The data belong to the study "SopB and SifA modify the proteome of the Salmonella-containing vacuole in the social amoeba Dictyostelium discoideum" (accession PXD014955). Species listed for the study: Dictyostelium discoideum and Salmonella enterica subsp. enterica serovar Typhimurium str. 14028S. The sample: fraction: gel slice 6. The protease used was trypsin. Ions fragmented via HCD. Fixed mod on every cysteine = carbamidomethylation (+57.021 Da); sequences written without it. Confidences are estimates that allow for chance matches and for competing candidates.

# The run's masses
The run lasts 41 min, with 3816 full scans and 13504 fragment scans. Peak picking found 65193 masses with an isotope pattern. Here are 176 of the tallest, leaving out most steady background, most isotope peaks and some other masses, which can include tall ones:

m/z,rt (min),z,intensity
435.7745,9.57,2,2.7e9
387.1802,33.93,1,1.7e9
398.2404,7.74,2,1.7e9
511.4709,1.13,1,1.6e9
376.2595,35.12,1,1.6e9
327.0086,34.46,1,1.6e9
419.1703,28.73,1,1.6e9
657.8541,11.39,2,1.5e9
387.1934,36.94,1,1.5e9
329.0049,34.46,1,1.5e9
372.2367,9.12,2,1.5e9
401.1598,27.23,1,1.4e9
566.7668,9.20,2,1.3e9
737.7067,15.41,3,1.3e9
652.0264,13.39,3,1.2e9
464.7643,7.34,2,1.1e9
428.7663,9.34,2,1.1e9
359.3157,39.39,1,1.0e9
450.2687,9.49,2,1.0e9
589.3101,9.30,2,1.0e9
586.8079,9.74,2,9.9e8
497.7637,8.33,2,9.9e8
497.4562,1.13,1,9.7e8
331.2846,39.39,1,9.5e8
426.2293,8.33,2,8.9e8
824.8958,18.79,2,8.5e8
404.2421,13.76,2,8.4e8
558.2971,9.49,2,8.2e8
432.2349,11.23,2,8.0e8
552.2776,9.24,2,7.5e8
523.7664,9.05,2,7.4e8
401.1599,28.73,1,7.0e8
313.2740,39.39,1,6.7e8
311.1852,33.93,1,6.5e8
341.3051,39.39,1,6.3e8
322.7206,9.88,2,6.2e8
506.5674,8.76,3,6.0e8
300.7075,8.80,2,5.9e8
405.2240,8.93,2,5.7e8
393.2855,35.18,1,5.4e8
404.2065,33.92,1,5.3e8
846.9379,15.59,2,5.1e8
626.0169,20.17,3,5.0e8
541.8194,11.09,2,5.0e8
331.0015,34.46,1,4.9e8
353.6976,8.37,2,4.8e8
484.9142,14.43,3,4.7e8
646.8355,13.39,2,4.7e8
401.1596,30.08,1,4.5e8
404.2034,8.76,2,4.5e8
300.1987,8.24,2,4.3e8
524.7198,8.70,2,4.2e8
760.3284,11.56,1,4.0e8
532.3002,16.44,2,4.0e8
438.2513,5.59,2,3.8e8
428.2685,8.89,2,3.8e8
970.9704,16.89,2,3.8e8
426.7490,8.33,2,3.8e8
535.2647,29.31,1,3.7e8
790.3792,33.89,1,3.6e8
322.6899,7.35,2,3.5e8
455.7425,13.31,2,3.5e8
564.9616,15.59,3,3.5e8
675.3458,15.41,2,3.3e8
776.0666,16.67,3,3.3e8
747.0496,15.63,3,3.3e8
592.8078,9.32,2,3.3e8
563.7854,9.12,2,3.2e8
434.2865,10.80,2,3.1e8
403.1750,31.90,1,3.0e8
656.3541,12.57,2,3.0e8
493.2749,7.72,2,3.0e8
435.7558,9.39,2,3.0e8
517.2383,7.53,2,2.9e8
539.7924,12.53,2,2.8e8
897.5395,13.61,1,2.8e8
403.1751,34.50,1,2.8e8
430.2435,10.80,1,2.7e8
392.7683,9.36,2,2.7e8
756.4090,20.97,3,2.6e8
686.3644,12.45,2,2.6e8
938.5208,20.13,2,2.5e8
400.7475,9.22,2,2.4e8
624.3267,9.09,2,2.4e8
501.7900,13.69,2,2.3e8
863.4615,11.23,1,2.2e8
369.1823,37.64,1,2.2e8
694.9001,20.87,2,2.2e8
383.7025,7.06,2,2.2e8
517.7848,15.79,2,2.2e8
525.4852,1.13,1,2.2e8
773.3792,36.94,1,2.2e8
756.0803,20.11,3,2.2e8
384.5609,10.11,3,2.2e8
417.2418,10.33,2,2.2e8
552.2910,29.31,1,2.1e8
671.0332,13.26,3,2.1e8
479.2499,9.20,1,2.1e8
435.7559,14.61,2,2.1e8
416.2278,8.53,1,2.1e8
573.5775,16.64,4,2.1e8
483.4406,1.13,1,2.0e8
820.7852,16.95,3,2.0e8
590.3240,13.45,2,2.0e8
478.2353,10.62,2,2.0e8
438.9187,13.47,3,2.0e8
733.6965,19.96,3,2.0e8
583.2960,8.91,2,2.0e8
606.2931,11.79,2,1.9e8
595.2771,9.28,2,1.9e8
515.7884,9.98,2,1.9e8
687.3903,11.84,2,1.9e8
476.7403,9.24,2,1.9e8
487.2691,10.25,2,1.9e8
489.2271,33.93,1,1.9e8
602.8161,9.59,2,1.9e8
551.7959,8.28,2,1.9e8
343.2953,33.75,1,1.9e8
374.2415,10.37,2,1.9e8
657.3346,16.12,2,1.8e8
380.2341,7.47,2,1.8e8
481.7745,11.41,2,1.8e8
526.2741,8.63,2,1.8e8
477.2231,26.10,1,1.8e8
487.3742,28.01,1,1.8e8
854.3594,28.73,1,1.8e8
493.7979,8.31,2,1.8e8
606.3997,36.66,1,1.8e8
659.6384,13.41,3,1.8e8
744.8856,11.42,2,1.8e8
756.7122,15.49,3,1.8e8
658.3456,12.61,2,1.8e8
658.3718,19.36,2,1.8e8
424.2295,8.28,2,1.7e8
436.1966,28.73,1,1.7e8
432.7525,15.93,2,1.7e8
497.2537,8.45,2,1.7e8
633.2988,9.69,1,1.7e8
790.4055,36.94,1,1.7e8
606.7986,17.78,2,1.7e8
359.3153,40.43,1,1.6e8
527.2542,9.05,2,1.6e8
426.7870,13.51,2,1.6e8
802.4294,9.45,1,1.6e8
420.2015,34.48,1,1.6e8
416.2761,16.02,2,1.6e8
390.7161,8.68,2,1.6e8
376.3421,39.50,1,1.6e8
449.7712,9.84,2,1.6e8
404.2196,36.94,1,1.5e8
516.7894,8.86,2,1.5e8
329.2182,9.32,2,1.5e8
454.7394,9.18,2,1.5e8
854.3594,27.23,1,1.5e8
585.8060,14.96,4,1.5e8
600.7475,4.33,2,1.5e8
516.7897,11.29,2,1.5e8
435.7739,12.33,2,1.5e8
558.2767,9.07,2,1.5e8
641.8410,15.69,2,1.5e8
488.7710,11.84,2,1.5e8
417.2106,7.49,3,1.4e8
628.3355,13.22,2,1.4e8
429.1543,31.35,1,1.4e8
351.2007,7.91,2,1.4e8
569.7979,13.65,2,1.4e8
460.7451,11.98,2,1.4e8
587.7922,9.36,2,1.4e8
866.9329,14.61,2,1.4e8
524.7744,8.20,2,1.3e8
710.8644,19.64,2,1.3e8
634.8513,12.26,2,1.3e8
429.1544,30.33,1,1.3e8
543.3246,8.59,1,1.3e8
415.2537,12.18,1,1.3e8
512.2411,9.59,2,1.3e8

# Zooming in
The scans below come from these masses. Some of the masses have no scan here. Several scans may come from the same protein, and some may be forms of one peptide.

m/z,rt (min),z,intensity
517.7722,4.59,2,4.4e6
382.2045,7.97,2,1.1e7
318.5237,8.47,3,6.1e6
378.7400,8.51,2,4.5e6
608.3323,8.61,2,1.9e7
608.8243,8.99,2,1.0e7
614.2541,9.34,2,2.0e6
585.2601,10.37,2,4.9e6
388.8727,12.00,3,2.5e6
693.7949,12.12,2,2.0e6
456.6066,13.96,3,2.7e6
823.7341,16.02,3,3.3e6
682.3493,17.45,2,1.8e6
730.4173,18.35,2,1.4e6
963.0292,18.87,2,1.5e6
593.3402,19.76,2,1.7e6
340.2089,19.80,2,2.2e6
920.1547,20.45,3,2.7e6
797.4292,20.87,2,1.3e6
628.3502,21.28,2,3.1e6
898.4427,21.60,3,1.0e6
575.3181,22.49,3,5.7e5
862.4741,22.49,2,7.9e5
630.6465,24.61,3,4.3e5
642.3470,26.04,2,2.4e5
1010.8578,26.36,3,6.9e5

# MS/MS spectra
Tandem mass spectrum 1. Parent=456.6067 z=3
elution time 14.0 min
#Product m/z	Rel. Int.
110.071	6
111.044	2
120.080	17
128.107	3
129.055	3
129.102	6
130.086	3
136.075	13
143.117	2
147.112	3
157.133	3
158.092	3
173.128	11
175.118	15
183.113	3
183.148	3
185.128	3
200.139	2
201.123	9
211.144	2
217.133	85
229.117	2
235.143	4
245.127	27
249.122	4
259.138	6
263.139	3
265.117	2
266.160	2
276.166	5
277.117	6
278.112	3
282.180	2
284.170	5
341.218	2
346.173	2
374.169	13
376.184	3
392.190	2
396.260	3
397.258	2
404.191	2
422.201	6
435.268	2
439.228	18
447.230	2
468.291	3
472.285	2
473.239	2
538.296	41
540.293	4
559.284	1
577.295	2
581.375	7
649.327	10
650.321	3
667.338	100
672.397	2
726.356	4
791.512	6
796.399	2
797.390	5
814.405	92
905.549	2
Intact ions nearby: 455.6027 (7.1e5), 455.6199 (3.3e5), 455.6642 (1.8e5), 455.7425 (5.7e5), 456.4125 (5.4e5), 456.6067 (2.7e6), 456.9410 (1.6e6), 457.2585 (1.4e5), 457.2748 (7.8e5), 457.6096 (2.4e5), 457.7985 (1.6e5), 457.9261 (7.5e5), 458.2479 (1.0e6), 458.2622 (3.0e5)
Plausible peptides:
1. VTVYNPIIALHK, 90%
Ions assigned: y1 147.112 | y2 284.170 | y3 397.258 | y4 468.291 | y5 581.375 | y7 791.512 | y7^2+ 396.260 | y8 905.549 | b2 201.123 | b5 577.295 | y1-18 129.102 | y1-17 130.086 | y2-18 266.160 | b2-18 183.113 | b3-18 282.180 | b5-18 559.284 | a2 173.128 | imm(H) 110.071 | imm(Y) 136.075

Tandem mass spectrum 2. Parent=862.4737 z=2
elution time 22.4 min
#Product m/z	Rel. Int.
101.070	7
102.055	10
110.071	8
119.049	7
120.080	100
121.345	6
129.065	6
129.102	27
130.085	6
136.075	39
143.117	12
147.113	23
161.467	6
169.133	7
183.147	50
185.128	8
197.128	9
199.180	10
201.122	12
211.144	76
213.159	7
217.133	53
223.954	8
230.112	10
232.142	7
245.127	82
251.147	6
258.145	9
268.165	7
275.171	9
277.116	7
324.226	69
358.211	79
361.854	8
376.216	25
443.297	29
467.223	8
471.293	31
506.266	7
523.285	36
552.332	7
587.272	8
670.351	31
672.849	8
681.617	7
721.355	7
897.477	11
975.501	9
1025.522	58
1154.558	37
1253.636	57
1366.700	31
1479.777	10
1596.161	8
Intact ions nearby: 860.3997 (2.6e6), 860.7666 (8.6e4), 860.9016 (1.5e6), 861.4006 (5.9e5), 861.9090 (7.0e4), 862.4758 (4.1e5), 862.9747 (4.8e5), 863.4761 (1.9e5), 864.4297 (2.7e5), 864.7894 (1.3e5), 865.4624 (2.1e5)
Plausible peptides:
1. FPIIVEGANLFFTQK, 99%
Ions assigned: y1 147.113 | y2 275.171 | y3 376.216 | y4 523.285 | y5 670.351 | y7 897.477 | y9 1025.522 | y11 1253.636 | b2 245.127 | b3 358.211 | b4 471.293 | y1-18 129.102 | y1-17 130.085 | y2-17 258.145 | a2 217.133 | a4 443.297 | int GA 129.065 | int PI-28 183.147 | int PI 211.144 | int IV 213.159 | int TQ 230.112 | int PII 324.226 | int PIIVE 552.332 | imm(Q) 101.070 | imm(E) 102.055 | imm(F) 120.080

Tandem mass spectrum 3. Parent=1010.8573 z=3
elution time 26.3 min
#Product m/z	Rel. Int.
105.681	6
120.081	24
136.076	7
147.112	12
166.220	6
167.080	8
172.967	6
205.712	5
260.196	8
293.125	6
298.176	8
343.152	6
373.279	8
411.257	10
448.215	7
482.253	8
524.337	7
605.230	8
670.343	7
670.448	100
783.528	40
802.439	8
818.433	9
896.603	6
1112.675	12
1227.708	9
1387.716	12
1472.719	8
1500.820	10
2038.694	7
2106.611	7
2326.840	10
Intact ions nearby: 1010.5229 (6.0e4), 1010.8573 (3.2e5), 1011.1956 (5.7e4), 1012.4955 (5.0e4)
Plausible peptides:
1. YTGSSINTLSNSFGVLCDTDILPSLLLK as its M+2 isotope, 85%
Ions assigned: y1 147.112 | y2 260.196 | y3 373.279 | y6 670.448 | y7 783.528 | y8 896.603 | y10 1112.675 | y11 1227.708 | y12 1387.716 | y13 1500.820 | int LPS 298.176 | int ILPS 411.257 | int PSLLL 524.337 | imm(F) 120.081 | imm(Y) 136.076

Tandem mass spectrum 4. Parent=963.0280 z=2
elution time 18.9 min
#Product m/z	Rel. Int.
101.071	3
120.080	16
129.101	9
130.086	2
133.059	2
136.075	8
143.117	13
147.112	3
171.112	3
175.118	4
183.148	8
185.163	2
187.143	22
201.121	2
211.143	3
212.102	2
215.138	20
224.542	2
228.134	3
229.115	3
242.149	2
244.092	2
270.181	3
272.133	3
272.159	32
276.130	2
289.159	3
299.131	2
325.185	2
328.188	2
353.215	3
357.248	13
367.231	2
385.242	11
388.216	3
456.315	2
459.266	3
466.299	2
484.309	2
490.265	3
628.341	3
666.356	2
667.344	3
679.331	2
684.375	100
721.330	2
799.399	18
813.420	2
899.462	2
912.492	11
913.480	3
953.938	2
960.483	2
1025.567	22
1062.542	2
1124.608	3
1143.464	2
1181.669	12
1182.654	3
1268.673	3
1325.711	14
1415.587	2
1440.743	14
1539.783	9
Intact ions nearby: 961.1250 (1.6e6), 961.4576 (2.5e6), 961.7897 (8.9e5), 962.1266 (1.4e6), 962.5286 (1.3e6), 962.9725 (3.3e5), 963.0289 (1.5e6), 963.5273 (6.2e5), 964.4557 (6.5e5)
Plausible peptides:
1. TIGIVDGSGVLLDPQGLNR as its M+1 isotope, 99%
Ions assigned: y1 175.118 | y2 289.159 | y4 459.266 | y6 684.375 | y7 799.399 | y8 912.492 | y9 1025.567 | y11 1181.669 | y12 1268.673 | y13 1325.711 | y14 1440.743 | y15 1539.783 | b2 215.138 | b3 272.159 | b4 385.242 | b5 484.309 | y2-17 272.133 | y6-17 667.344 | b4-18 367.231 | b5-18 466.299 | a2 187.143 | a4 357.248 | a5 456.315 | int IG-28 143.117 | int IG 171.112 | int LN 228.134 | int GIV 270.181 | int IVD 328.188 | imm(Q) 101.071

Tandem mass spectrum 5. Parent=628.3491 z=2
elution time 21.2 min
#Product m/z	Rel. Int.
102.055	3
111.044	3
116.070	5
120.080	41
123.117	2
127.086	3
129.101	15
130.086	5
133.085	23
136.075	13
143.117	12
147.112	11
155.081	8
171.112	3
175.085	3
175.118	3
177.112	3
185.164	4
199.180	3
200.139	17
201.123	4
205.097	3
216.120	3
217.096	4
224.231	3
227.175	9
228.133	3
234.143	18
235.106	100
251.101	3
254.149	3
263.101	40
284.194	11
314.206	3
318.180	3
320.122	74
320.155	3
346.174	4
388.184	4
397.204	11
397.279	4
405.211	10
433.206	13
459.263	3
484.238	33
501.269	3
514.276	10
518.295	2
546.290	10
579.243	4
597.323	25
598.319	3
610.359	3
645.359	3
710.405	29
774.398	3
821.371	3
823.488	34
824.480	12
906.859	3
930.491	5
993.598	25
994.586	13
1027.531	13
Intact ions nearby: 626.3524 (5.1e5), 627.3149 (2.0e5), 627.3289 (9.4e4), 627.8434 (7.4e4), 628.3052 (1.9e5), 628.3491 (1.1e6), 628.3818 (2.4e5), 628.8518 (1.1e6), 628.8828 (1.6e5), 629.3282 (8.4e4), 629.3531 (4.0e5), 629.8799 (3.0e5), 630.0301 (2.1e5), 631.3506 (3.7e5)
Plausible peptides:
1. DFGLLLISYSK, 99%
Ions assigned: y1 147.112 | y2 234.143 | y3 397.204 | y4 484.238 | y5 597.323 | y6 710.405 | y7 823.488 | y9 993.598 | b2 263.101 | b3 320.122 | b4 433.206 | b5 546.290 | y1-18 129.101 | y1-17 130.086 | a2 235.106 | a4 405.211 | a5 518.295 | int GL-28 143.117 | int GL 171.112 | int LL-28 199.180 | int IS 201.123 | int FG 205.097 | int LL 227.175 | int SY 251.101 | int GLL 284.194 | int LIS 314.206 | int FGL 318.180 | int GLLL 397.279 | imm(F) 120.080 | imm(Y) 136.075

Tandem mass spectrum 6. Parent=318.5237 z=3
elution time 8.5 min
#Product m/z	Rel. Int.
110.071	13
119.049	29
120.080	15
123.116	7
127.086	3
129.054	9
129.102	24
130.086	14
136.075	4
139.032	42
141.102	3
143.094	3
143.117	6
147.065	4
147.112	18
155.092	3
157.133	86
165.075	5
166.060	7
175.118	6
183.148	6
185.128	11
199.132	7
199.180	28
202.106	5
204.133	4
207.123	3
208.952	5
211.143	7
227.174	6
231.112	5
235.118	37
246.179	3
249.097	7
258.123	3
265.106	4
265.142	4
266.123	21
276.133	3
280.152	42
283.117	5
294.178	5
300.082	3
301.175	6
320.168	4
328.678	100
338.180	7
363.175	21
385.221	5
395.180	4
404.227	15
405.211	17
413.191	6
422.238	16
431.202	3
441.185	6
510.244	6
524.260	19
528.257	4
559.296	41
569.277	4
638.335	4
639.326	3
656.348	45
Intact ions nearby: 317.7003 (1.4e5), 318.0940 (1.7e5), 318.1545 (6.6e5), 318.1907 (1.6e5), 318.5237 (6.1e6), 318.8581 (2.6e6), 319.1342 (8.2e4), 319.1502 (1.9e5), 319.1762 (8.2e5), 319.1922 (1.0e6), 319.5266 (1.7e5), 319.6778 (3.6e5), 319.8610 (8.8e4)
Plausible peptides:
1. AILPHQFK, 99%
Ions assigned: y1 147.112 | y2 294.178 | y3 422.238 | y4 559.296 | y4^2+ 280.152 | y5 656.348 | y5^2+ 328.678 | y6^2+ 385.221 | b2 185.128 | b7^2+ 404.227 | y1-18 129.102 | y1-17 130.086 | y3-17 405.211 | y5-17 639.326 | y5-17^2+ 320.168 | a2 157.133 | int LP-28 183.148 | int IL-28 199.180 | int PH-28 207.123 | int LP 211.143 | int IL 227.174 | int PH 235.118 | int HQ 266.123 | int QF 276.133 | int PHQ 363.175 | int HQF 413.191 | int PHQF 510.244 | imm(H) 110.071 | imm(F) 120.080

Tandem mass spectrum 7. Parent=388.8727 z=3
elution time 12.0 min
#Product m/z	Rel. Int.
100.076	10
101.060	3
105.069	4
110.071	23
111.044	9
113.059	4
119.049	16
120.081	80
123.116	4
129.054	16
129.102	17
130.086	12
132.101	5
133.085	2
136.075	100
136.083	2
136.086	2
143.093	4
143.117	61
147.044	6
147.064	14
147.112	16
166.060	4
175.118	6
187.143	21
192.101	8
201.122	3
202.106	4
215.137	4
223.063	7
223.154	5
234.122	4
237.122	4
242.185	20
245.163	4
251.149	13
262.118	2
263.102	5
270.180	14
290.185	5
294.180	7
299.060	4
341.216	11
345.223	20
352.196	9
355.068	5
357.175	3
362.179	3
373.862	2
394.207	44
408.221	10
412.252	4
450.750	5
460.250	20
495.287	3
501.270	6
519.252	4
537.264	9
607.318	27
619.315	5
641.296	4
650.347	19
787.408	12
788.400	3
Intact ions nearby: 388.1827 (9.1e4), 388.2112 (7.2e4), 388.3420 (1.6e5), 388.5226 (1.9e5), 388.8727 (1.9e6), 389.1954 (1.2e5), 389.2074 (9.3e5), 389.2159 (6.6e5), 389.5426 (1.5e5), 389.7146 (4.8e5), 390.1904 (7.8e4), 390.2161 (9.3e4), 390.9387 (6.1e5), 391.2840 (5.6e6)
Plausible peptides:
1. YTLHLENFK, 99%
Ions assigned: y1 147.112 | y2 294.180 | y3 408.221 | y4 537.264 | y5 650.347 | y6 787.408 | y6^2+ 394.207 | y7^2+ 450.750 | y8^2+ 501.270 | y1-18 129.102 | y1-17 130.086 | y4-18 519.252 | a2 237.122 | int TL-28 187.143 | int TL 215.137 | int LH-28 223.154 | int NF-28 234.122 | int LH 251.149 | int NF 262.118 | int TLH 352.196 | int LEN 357.175 | imm(H) 110.071 | imm(F) 120.081 | imm(Y) 136.075

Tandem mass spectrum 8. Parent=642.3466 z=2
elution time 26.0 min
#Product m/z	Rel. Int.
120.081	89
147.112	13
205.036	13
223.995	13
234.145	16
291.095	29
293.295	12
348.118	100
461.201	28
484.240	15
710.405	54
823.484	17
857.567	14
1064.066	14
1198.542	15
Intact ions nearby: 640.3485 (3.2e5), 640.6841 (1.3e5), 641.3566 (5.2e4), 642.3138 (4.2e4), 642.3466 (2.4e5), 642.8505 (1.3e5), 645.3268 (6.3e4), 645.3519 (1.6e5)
Compared with scan 5, the neutral mass is about 27.99 Da heavier. Recurring here: that scan's y1, y2, y4, y6 and y7. Moved by the same mass: that scan's b2 to 291.095, b3 to 348.118, b4 to 461.201.
Plausible peptides:
1. [Formyl]-DFGLLLISYSK, 90%
Ions assigned: y1 147.112 | y2 234.145 | y4 484.240 | y6 710.405 | y7 823.484 | b2 291.095 | b3 348.118 | b4 461.201 | imm(F) 120.081

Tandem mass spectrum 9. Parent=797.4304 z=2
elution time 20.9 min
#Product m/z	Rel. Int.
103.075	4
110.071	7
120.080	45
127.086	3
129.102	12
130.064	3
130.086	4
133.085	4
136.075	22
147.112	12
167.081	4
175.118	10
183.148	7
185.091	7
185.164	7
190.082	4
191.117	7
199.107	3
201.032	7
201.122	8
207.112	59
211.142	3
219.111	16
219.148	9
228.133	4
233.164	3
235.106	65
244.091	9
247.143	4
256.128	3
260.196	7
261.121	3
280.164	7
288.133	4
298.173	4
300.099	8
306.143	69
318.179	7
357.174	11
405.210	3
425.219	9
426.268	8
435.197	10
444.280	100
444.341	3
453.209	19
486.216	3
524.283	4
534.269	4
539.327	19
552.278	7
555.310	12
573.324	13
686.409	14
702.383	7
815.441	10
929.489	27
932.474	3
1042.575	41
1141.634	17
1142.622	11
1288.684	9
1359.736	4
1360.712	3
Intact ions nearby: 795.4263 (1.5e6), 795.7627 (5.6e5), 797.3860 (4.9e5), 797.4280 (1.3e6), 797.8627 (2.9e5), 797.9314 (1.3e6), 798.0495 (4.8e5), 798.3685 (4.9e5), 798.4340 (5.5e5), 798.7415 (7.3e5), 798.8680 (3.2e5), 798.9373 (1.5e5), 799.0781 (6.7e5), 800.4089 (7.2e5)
Plausible peptides:
1. SFAFVINELEPSLK, 99%
Ions assigned: y1 147.112 | y2 260.196 | y4 444.280 | y5 573.324 | y6 686.409 | y7 815.441 | y8 929.489 | y9 1042.575 | y10 1141.634 | y11 1288.684 | y12 1359.736 | b2 235.106 | b3 306.143 | b4 453.209 | b5 552.278 | y1-18 129.102 | y1-17 130.086 | y4-18 426.268 | y5-18 555.310 | b3-18 288.133 | b4-18 435.197 | b5-18 534.269 | a2 207.112 | a4 425.219 | a5 524.283 | int PS-18 167.081 | int PS 185.091 | int FA-28 191.117 | int SL 201.122 | int FA 219.111 | int FV-28 219.148 | int IN 228.133 | int NE 244.091 | int FV 247.143 | int PSL-18 280.164 | int PSL 298.173 | int AFV 318.179 | int INE 357.174 | int NELE 486.216 | imm(F) 120.080

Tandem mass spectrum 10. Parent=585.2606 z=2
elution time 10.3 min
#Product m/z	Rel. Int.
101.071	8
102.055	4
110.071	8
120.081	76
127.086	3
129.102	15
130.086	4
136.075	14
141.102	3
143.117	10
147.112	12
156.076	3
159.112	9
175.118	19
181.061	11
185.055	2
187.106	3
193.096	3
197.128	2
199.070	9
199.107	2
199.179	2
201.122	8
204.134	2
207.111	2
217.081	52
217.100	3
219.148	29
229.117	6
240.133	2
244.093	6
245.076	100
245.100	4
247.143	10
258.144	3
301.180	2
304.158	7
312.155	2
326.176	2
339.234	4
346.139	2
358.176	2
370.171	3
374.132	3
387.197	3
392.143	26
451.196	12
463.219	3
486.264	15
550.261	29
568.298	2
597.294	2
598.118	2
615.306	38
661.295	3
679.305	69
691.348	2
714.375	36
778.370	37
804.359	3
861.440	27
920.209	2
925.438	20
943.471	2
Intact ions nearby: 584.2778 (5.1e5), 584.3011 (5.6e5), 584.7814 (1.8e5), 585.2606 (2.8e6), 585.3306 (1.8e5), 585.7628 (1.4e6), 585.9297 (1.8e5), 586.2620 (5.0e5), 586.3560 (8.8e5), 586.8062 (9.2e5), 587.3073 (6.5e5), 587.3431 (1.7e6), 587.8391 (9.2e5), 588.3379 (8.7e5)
Plausible peptides:
1. DEFVEVM[Oxidation]ER, 99%
Ions assigned: y1 175.118 | y2 304.158 | y3 451.196 | y4 550.261 | y5 679.305 | y6 778.370 | y7 925.438 | y7^2+ 463.219 | b2 245.076 | b3 392.143 | y3-64 387.197 | y4-64 486.264 | y5-64 615.306 | y5-18 661.295 | y6-64 714.375 | y7-64 861.440 | b3-18 374.132 | a2 217.081 | int VE-28 201.122 | int FV-28 219.148 | int VE 229.117 | int FV 247.143 | imm(E) 102.055 | imm(F) 120.081

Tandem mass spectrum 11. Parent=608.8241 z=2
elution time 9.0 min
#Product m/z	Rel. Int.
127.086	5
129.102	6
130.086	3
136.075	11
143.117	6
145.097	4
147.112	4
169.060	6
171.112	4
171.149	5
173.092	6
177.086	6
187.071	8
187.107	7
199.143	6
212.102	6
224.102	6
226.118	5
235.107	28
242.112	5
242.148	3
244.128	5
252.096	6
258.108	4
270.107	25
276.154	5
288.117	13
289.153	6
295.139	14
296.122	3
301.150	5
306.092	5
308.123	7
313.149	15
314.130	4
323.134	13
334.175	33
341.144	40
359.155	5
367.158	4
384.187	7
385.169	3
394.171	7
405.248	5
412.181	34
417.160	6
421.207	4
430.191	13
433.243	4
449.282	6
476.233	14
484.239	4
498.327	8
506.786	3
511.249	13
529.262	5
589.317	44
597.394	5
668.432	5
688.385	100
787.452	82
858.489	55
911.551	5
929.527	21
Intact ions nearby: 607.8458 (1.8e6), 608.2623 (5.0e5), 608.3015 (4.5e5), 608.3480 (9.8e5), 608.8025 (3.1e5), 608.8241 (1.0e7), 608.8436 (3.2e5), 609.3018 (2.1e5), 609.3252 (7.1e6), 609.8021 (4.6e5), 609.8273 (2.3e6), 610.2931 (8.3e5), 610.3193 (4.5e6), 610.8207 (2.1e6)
Plausible peptides:
1. TGEAGIVLEQ[Deamidated]AK, 60%
2. TGAEGIVLEQ[Deamidated]AK, 10%
These differ by one swap of neighbours.
Ions assigned under the best match: y1 147.112 | y4 476.233 | y5 589.317 | y6 688.385 | y8 858.489 | y9 929.527 | b3 288.117 | b4 359.155 | b6 529.262 | y1-18 129.102 | y1-17 130.086 | b3-18 270.107 | b4-18 341.144 | b6-18 511.249 | int GI-28 143.117 | int GE-18 169.060 | int GI 171.112 | int GE 187.071 | int AGI 242.148 | int GEA 258.108

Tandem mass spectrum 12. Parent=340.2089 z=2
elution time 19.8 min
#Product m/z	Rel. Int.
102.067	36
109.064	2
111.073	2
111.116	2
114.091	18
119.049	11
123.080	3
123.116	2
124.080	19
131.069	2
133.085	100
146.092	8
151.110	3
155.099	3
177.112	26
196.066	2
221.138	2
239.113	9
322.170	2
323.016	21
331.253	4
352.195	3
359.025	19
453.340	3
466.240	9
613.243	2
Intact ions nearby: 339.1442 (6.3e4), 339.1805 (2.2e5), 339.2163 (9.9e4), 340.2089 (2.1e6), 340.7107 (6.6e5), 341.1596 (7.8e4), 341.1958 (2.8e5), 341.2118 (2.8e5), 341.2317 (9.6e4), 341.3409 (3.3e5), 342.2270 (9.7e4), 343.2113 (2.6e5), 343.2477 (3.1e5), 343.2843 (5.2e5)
Plausible peptides: no peptide assigned

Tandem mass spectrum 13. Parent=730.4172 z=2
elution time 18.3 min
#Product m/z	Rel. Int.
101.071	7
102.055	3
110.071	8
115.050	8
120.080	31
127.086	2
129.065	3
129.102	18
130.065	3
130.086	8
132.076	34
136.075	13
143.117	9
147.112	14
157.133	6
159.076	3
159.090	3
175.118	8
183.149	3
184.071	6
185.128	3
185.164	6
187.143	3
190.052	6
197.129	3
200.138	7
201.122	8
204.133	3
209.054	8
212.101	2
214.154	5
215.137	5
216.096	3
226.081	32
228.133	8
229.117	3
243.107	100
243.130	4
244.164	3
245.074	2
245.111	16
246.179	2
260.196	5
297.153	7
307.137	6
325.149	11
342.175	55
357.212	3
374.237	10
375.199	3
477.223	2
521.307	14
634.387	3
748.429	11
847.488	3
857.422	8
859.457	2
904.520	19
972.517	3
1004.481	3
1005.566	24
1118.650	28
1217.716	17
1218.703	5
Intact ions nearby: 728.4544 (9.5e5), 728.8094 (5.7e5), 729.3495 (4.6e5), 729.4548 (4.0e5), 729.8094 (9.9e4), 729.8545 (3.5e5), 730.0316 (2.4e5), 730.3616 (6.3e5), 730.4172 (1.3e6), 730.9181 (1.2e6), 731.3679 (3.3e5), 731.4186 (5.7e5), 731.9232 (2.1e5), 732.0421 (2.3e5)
Plausible peptides:
1. NQVLTGVNIFNLK, 99%
Ions assigned: y1 147.112 | y2 260.196 | y3 374.237 | y4 521.307 | y5 634.387 | y6 748.429 | y8 904.520 | y9 1005.566 | y10 1118.650 | y11 1217.716 | b2 243.107 | b3 342.175 | y1-18 129.102 | y1-17 130.086 | y3-17 357.212 | b2-17 226.081 | b3-17 325.149 | int TG 159.076 | int LT-28 187.143 | int LT-18 197.129 | int QV-28 200.138 | int LT 215.137 | int QV 228.133 | int NIF 375.199 | imm(Q) 101.071 | imm(F) 120.080

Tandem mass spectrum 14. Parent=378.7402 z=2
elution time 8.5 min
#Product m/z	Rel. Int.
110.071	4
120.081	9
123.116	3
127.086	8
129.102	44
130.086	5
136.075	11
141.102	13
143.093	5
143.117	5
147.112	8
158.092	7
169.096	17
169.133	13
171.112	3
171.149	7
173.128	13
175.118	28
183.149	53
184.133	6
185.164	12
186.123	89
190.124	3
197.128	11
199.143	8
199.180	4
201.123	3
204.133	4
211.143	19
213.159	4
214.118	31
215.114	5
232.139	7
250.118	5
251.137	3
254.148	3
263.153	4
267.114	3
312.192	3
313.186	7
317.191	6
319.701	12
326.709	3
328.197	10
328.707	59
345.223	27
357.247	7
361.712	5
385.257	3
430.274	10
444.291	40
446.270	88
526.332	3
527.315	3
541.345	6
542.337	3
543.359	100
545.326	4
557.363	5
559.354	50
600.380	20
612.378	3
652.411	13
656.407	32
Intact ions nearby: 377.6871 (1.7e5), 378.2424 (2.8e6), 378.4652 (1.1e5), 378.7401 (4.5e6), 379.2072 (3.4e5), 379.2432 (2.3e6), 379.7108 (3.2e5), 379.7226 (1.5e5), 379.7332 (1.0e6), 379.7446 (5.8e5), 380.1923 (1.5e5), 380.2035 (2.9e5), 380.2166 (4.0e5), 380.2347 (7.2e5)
Plausible peptides:
1. NVVVLGR, 95%
Ions assigned: y1 175.118 | y2 232.139 | y3 345.223 | y4 444.291 | y5 543.359 | b2 214.118 | b3 313.186 | y1-17 158.092 | y2-17 215.114 | y3-17 328.197 | y5-17 526.332 | a2 186.123

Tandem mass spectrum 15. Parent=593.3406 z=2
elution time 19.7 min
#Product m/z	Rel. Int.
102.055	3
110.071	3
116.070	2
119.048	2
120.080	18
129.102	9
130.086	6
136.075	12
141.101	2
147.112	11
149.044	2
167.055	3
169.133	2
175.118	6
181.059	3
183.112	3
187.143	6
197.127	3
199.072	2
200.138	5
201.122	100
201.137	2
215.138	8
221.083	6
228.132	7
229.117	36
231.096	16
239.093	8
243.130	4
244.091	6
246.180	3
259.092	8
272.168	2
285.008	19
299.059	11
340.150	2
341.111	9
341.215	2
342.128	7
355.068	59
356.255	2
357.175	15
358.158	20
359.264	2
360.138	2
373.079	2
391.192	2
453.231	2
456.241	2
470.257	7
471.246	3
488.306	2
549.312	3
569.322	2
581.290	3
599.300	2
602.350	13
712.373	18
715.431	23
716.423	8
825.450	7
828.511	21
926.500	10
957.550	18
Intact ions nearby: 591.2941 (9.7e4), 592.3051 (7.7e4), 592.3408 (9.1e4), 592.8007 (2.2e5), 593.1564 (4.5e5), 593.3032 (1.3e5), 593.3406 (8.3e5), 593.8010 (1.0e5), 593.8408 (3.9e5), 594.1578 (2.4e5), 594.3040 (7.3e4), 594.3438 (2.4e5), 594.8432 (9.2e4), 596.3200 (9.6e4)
Plausible peptides:
1. DLEIINELVK, 99%
Ions assigned: y1 147.112 | y2 246.180 | y3 359.264 | y4 488.306 | y5 602.350 | y6 715.431 | y7 828.511 | y8 957.550 | b2 229.117 | b3 358.158 | b4 471.246 | y1-18 129.102 | y1-17 130.086 | b3-18 340.150 | b4-18 453.231 | a2 201.122 | int IN-28 200.138 | int LE-28 215.138 | int IN 228.132 | int LE 243.130 | int NE 244.091 | int IIN 341.215 | int INE 357.175 | int NELV 456.241 | int EIIN 470.257 | imm(E) 102.055

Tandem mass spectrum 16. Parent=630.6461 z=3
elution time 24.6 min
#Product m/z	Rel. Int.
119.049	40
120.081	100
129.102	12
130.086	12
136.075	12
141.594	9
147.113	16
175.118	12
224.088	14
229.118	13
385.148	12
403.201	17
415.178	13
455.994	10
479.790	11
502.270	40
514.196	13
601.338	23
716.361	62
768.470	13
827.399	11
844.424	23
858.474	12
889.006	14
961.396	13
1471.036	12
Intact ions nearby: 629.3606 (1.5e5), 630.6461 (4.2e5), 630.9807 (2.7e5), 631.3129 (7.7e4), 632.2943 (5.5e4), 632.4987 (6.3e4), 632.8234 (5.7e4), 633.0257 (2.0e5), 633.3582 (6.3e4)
Plausible peptides:
1. IDADIEEFLQDVVNNR, 99%
Ions assigned: y1 175.118 | y3 403.201 | y4 502.270 | y5 601.338 | y6 716.361 | y7 844.424 | b2 229.118 | b4 415.178 | y7-17 827.399 | imm(F) 120.081

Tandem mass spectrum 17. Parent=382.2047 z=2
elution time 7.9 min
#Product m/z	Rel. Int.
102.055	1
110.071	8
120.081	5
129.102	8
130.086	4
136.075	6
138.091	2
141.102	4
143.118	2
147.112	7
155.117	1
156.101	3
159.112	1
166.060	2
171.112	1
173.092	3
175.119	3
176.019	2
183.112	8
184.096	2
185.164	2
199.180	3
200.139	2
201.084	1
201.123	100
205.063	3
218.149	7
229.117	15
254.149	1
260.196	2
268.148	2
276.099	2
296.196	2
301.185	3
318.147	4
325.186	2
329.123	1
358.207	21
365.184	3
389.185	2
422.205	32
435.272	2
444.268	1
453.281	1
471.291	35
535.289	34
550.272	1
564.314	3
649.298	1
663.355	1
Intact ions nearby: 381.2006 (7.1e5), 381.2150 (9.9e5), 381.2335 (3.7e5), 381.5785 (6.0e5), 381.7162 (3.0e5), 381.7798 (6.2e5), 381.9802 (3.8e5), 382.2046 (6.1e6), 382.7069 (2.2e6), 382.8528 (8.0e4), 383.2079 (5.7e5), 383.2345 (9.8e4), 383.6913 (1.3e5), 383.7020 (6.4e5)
Plausible peptides:
1. DLIGM[Oxidation]AK, 85%
Ions assigned: y1 147.112 | y2 218.149 | y3 365.184 | y4 422.205 | y5 535.289 | y5^2+ 268.148 | b2 229.117 | y1-18 129.102 | y1-17 130.086 | y2-18 200.139 | y3-64 301.185 | y4-64 358.207 | y5-64 471.291 | a2 201.123 | int IG-28 143.118 | int IG 171.112 | int GM[Oxidation] 205.063 | int GM[Oxidation]A 276.099 | int IGM[Oxidation] 318.147 | int IGM[Oxidation]A 389.185

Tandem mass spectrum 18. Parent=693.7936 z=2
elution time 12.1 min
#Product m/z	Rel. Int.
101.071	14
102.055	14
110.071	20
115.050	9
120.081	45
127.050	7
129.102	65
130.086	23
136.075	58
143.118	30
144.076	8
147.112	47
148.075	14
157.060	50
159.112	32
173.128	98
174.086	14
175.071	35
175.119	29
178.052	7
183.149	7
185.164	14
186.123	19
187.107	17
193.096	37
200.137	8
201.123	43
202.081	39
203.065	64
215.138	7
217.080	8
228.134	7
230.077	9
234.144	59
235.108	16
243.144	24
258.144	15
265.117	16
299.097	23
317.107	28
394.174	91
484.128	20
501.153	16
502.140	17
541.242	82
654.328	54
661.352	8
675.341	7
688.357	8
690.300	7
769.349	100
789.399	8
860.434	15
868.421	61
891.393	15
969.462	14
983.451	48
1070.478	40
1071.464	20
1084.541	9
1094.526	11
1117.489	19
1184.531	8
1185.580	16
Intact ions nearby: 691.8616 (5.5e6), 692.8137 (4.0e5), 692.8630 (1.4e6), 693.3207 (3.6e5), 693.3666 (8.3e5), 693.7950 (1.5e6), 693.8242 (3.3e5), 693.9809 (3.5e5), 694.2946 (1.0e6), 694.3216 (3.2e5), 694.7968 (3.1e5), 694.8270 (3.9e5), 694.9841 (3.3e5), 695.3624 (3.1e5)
Plausible peptides:
1. SDNSDVDLFCSK, 99%
Ions assigned: y1 147.112 | y2 234.144 | y3 394.174 | y4 541.242 | y5 654.328 | y6 769.349 | y7 868.421 | y8 983.451 | y9 1070.478 | y10 1184.531 | b2 203.065 | b3 317.107 | y1-18 129.102 | y1-17 130.086 | b3-18 299.097 | b5-18 501.153 | b5-17 502.140 | a2 175.071 | int NS-28 174.086 | int NS 202.081 | int DN 230.077 | imm(F) 120.081

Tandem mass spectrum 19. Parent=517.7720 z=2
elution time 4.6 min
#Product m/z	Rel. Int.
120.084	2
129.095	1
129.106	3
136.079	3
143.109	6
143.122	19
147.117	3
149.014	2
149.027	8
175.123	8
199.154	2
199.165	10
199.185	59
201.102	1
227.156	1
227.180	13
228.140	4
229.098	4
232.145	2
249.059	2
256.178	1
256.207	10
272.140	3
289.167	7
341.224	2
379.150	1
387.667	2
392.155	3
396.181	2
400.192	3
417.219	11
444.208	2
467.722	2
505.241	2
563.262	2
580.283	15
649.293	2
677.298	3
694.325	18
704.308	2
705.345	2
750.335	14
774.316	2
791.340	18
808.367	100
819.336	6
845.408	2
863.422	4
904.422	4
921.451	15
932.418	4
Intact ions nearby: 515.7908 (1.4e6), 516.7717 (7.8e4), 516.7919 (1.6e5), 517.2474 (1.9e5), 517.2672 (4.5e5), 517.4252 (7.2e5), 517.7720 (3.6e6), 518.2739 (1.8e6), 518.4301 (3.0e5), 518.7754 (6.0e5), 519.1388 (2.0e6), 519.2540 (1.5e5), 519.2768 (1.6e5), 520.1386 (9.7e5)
Plausible peptides:
1. IINNYQNR, 99%
Ions assigned: y3 417.219 | y4 580.283 | y5 694.325 | y6 808.367 | y7 921.451 | y3-17 400.192 | y5-17 677.298 | y6-17 791.340 | y7-17 904.422 | int NNY 392.155 | int INNY 505.241

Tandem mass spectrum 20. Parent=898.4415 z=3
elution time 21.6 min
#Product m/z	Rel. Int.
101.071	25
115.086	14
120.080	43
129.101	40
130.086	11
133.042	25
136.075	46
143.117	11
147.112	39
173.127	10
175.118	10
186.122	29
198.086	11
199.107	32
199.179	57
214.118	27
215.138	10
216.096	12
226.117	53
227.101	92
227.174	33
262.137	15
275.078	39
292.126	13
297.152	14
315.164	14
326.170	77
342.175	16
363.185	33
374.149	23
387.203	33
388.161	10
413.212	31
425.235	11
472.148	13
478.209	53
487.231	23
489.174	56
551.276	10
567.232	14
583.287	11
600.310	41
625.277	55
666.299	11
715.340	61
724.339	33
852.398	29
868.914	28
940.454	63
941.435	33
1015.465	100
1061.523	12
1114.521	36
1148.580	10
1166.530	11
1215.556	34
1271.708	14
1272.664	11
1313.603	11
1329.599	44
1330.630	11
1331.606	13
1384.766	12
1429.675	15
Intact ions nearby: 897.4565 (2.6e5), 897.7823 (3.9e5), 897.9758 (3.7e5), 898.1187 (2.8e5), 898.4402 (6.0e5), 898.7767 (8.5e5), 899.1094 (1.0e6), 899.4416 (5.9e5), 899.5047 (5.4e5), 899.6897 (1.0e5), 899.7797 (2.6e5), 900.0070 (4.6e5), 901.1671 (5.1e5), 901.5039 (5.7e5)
Plausible peptides:
1. IICNVDPQPEVVNTVYQVFDTDK, 99%
Ions assigned: y1 147.112 | y2 262.137 | y3 363.185 | y4 478.209 | y5 625.277 | y6 724.339 | y7 852.398 | y8 1015.465 | y9 1114.521 | y11 1329.599 | b2 227.174 | b3 387.203 | b5 600.310 | b6 715.340 | b8 940.454 | b10 1166.530 | y1-18 129.101 | y1-17 130.086 | y15-17^2+ 868.914 | b5-17 583.287 | a2 199.179 | int NV-28 186.122 | int NT-18 198.086 | int PE-28 199.107 | int NV 214.118 | int NT 216.096 | int PQ 226.117 | int PE 227.101 | int CN 275.078 | int YQ 292.126 | int VNT-18 297.152 | int VNT 315.164 | int PEV 326.170 | int CNV 374.149 | int ICN 388.161 | int PEVV 425.235 | int ICNV 487.231 | int CNVD 489.174 | int PQPEV 551.276 | imm(Q) 101.071 | imm(F) 120.080 | imm(C(cam)) 133.042 | imm(Y) 136.075

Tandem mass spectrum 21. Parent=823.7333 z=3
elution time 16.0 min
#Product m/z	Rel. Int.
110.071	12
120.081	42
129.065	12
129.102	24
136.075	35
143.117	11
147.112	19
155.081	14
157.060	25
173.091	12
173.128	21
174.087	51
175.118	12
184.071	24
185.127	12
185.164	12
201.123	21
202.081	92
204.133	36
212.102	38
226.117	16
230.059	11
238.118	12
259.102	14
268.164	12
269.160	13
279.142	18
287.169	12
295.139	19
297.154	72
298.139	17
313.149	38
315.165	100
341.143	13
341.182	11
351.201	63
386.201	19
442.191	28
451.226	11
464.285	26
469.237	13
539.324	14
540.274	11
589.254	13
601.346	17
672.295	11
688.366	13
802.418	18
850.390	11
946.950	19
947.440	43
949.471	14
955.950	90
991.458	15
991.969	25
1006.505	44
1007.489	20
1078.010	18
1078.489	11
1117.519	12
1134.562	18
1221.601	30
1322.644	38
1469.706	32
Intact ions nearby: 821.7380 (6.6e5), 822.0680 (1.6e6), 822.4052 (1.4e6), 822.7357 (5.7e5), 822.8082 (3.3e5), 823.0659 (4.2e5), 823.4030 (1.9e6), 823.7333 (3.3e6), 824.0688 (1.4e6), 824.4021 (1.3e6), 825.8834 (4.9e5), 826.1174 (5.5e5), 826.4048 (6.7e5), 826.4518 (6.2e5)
Plausible peptides:
1. NSIATAPNTEFTSQGFNSHLFGK as its M+1 isotope, 99%
Ions assigned: y1 147.112 | y2 204.133 | y3 351.201 | y4 464.285 | y5 601.346 | y7 802.418 | y9 1006.505 | y10 1134.562 | y11 1221.601 | y12 1322.644 | y13 1469.706 | y17^2+ 955.950 | b2 202.081 | b3 315.165 | b4 386.201 | y1-18 129.102 | y17-18^2+ 946.950 | y17-17^2+ 947.440 | b2-18 184.071 | b3-18 297.154 | b3-17 298.139 | b5-18 469.237 | b6-18 540.274 | a2 174.087 | a3 287.169 | int AT-18 155.081 | int AT 173.091 | int SI-28 173.128 | int IA 185.127 | int SI 201.123 | int PN 212.102 | int PNT-18 295.139 | int PNT 313.149 | int ATAP 341.182 | int PNTE 442.191 | imm(H) 110.071 | imm(F) 120.081

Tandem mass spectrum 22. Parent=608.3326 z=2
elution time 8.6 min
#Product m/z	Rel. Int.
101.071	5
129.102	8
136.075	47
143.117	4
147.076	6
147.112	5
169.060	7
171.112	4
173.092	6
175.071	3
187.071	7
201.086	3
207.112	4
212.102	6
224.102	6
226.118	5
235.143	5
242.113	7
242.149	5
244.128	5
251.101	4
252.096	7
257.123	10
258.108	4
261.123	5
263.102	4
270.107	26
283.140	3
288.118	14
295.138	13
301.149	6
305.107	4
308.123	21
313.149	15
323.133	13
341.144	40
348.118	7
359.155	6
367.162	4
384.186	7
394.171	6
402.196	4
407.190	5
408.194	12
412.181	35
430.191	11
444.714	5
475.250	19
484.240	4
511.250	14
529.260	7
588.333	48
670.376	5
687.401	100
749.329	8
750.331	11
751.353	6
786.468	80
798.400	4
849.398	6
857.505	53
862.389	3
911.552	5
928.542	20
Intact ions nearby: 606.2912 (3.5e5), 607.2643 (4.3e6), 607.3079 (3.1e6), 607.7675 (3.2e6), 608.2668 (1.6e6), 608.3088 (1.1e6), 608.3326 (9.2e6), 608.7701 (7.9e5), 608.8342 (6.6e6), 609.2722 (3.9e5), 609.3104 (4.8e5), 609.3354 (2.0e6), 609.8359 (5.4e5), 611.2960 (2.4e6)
Plausible peptides:
1. TGEAGIVLEQAK, 65%
2. TGAEGIVLEQAK, 10%
These differ by one swap of neighbours.
Ions assigned under the best match: y1 147.112 | y4 475.250 | y5 588.333 | y6 687.401 | y8 857.505 | y9 928.542 | b3 288.118 | b4 359.155 | b6 529.260 | y1-18 129.102 | y6-17 670.376 | b3-18 270.107 | b4-18 341.144 | b6-18 511.250 | int GI-28 143.117 | int GE-18 169.060 | int GI 171.112 | int EA-28 173.092 | int GE 187.071 | int EA 201.086 | int AGI 242.149 | int EQ 258.108 | imm(Q) 101.071

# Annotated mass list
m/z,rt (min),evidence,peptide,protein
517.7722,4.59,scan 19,IINNYQNR,EF-hand domain-containing protein (Q54JS1)
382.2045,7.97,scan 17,DLIGM[Oxidation]AK,-
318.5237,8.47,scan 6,AILPHQFK,EF-hand domain-containing protein (Q54JS1)
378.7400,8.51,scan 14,NVVVLGR,methenyltetrahydrofolate cyclohydrolase (Q54VK0)
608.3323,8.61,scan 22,TGEAGIVLEQAK (uncertain),-
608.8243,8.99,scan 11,TGEAGIVLEQ[Deamidated]AK (uncertain),-
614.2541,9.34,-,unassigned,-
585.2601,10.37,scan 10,DEFVEVM[Oxidation]ER,EF-hand domain-containing protein (Q54JS1)
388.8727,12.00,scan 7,YTLHLENFK,fdfT
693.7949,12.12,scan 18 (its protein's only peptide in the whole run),SDNSDVDLFCSK,DUF1682 family protein (Q54VN3) (rests on one peptide)
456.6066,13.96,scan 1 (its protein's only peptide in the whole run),VTVYNPIIALHK,DUF2470 domain-containing protein (Q86HR5) (rests on one peptide)
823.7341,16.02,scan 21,NSIATAPNTEFTSQGFNSHLFGK as its M+1 isotope,EF-hand domain-containing protein (Q54JS1)
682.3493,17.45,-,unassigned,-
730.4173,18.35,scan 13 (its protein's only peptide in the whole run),NQVLTGVNIFNLK,Uncharacterized protein (Q54CM1) (rests on one peptide)
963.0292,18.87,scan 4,TIGIVDGSGVLLDPQGLNR as its M+1 isotope,glud2
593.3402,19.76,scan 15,DLEIINELVK,Uncharacterized protein (Q54Q82)
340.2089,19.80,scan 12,unassigned,-
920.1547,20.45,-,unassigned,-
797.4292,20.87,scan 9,SFAFVINELEPSLK,fdfT
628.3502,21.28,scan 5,DFGLLLISYSK,EF-hand domain-containing protein (Q54JS1)
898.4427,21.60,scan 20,IICNVDPQPEVVNTVYQVFDTDK,EF-hand domain-containing protein (Q54JS1)
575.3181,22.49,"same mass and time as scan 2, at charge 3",FPIIVEGANLFFTQK,glud2
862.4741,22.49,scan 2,FPIIVEGANLFFTQK,glud2
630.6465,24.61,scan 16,IDADIEEFLQDVVNNR,Uncharacterized protein (Q54Q82)
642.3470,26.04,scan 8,[Formyl]-DFGLLLISYSK,EF-hand domain-containing protein (Q54JS1)
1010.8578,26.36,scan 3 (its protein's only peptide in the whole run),YTGSSINTLSNSFGVLCDTDILPSLLLK as its M+2 isotope,DUF1682 family protein (Q54VN3) (rests on one peptide)

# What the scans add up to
- Scans 2 and 4: 2 peptides of Glutamate dehydrogenase 2 (glud2, Q54VI3). These scans cover residues 735-753 and 844-858 of its 1042 residues.
- Scans 3 and 18: 2 peptides of DUF1682 family protein (DDB_G0280235, Q54VN3). These scans cover residues 207-246 of its 393 residues.
- Scans 5, 6, 8, 10, 19, 20 and 21: 6 peptides of EF-hand domain-containing protein (DDB_G0287825, Q54JS1). These scans cover residues 119-126, 159-166, 253-275, 317-327, 395-417 and 424-432 of its 461 residues.
- Scans 7 and 9: 2 peptides of Squalene synthase (fdfT, Q54DR1). These scans cover residues 51-64 and 239-247 of its 416 residues.
- Scans 15 and 16: 2 peptides of Uncharacterized protein (DDB_G0284055, Q54Q82). These scans cover residues 28-43 and 179-188 of its 444 residues.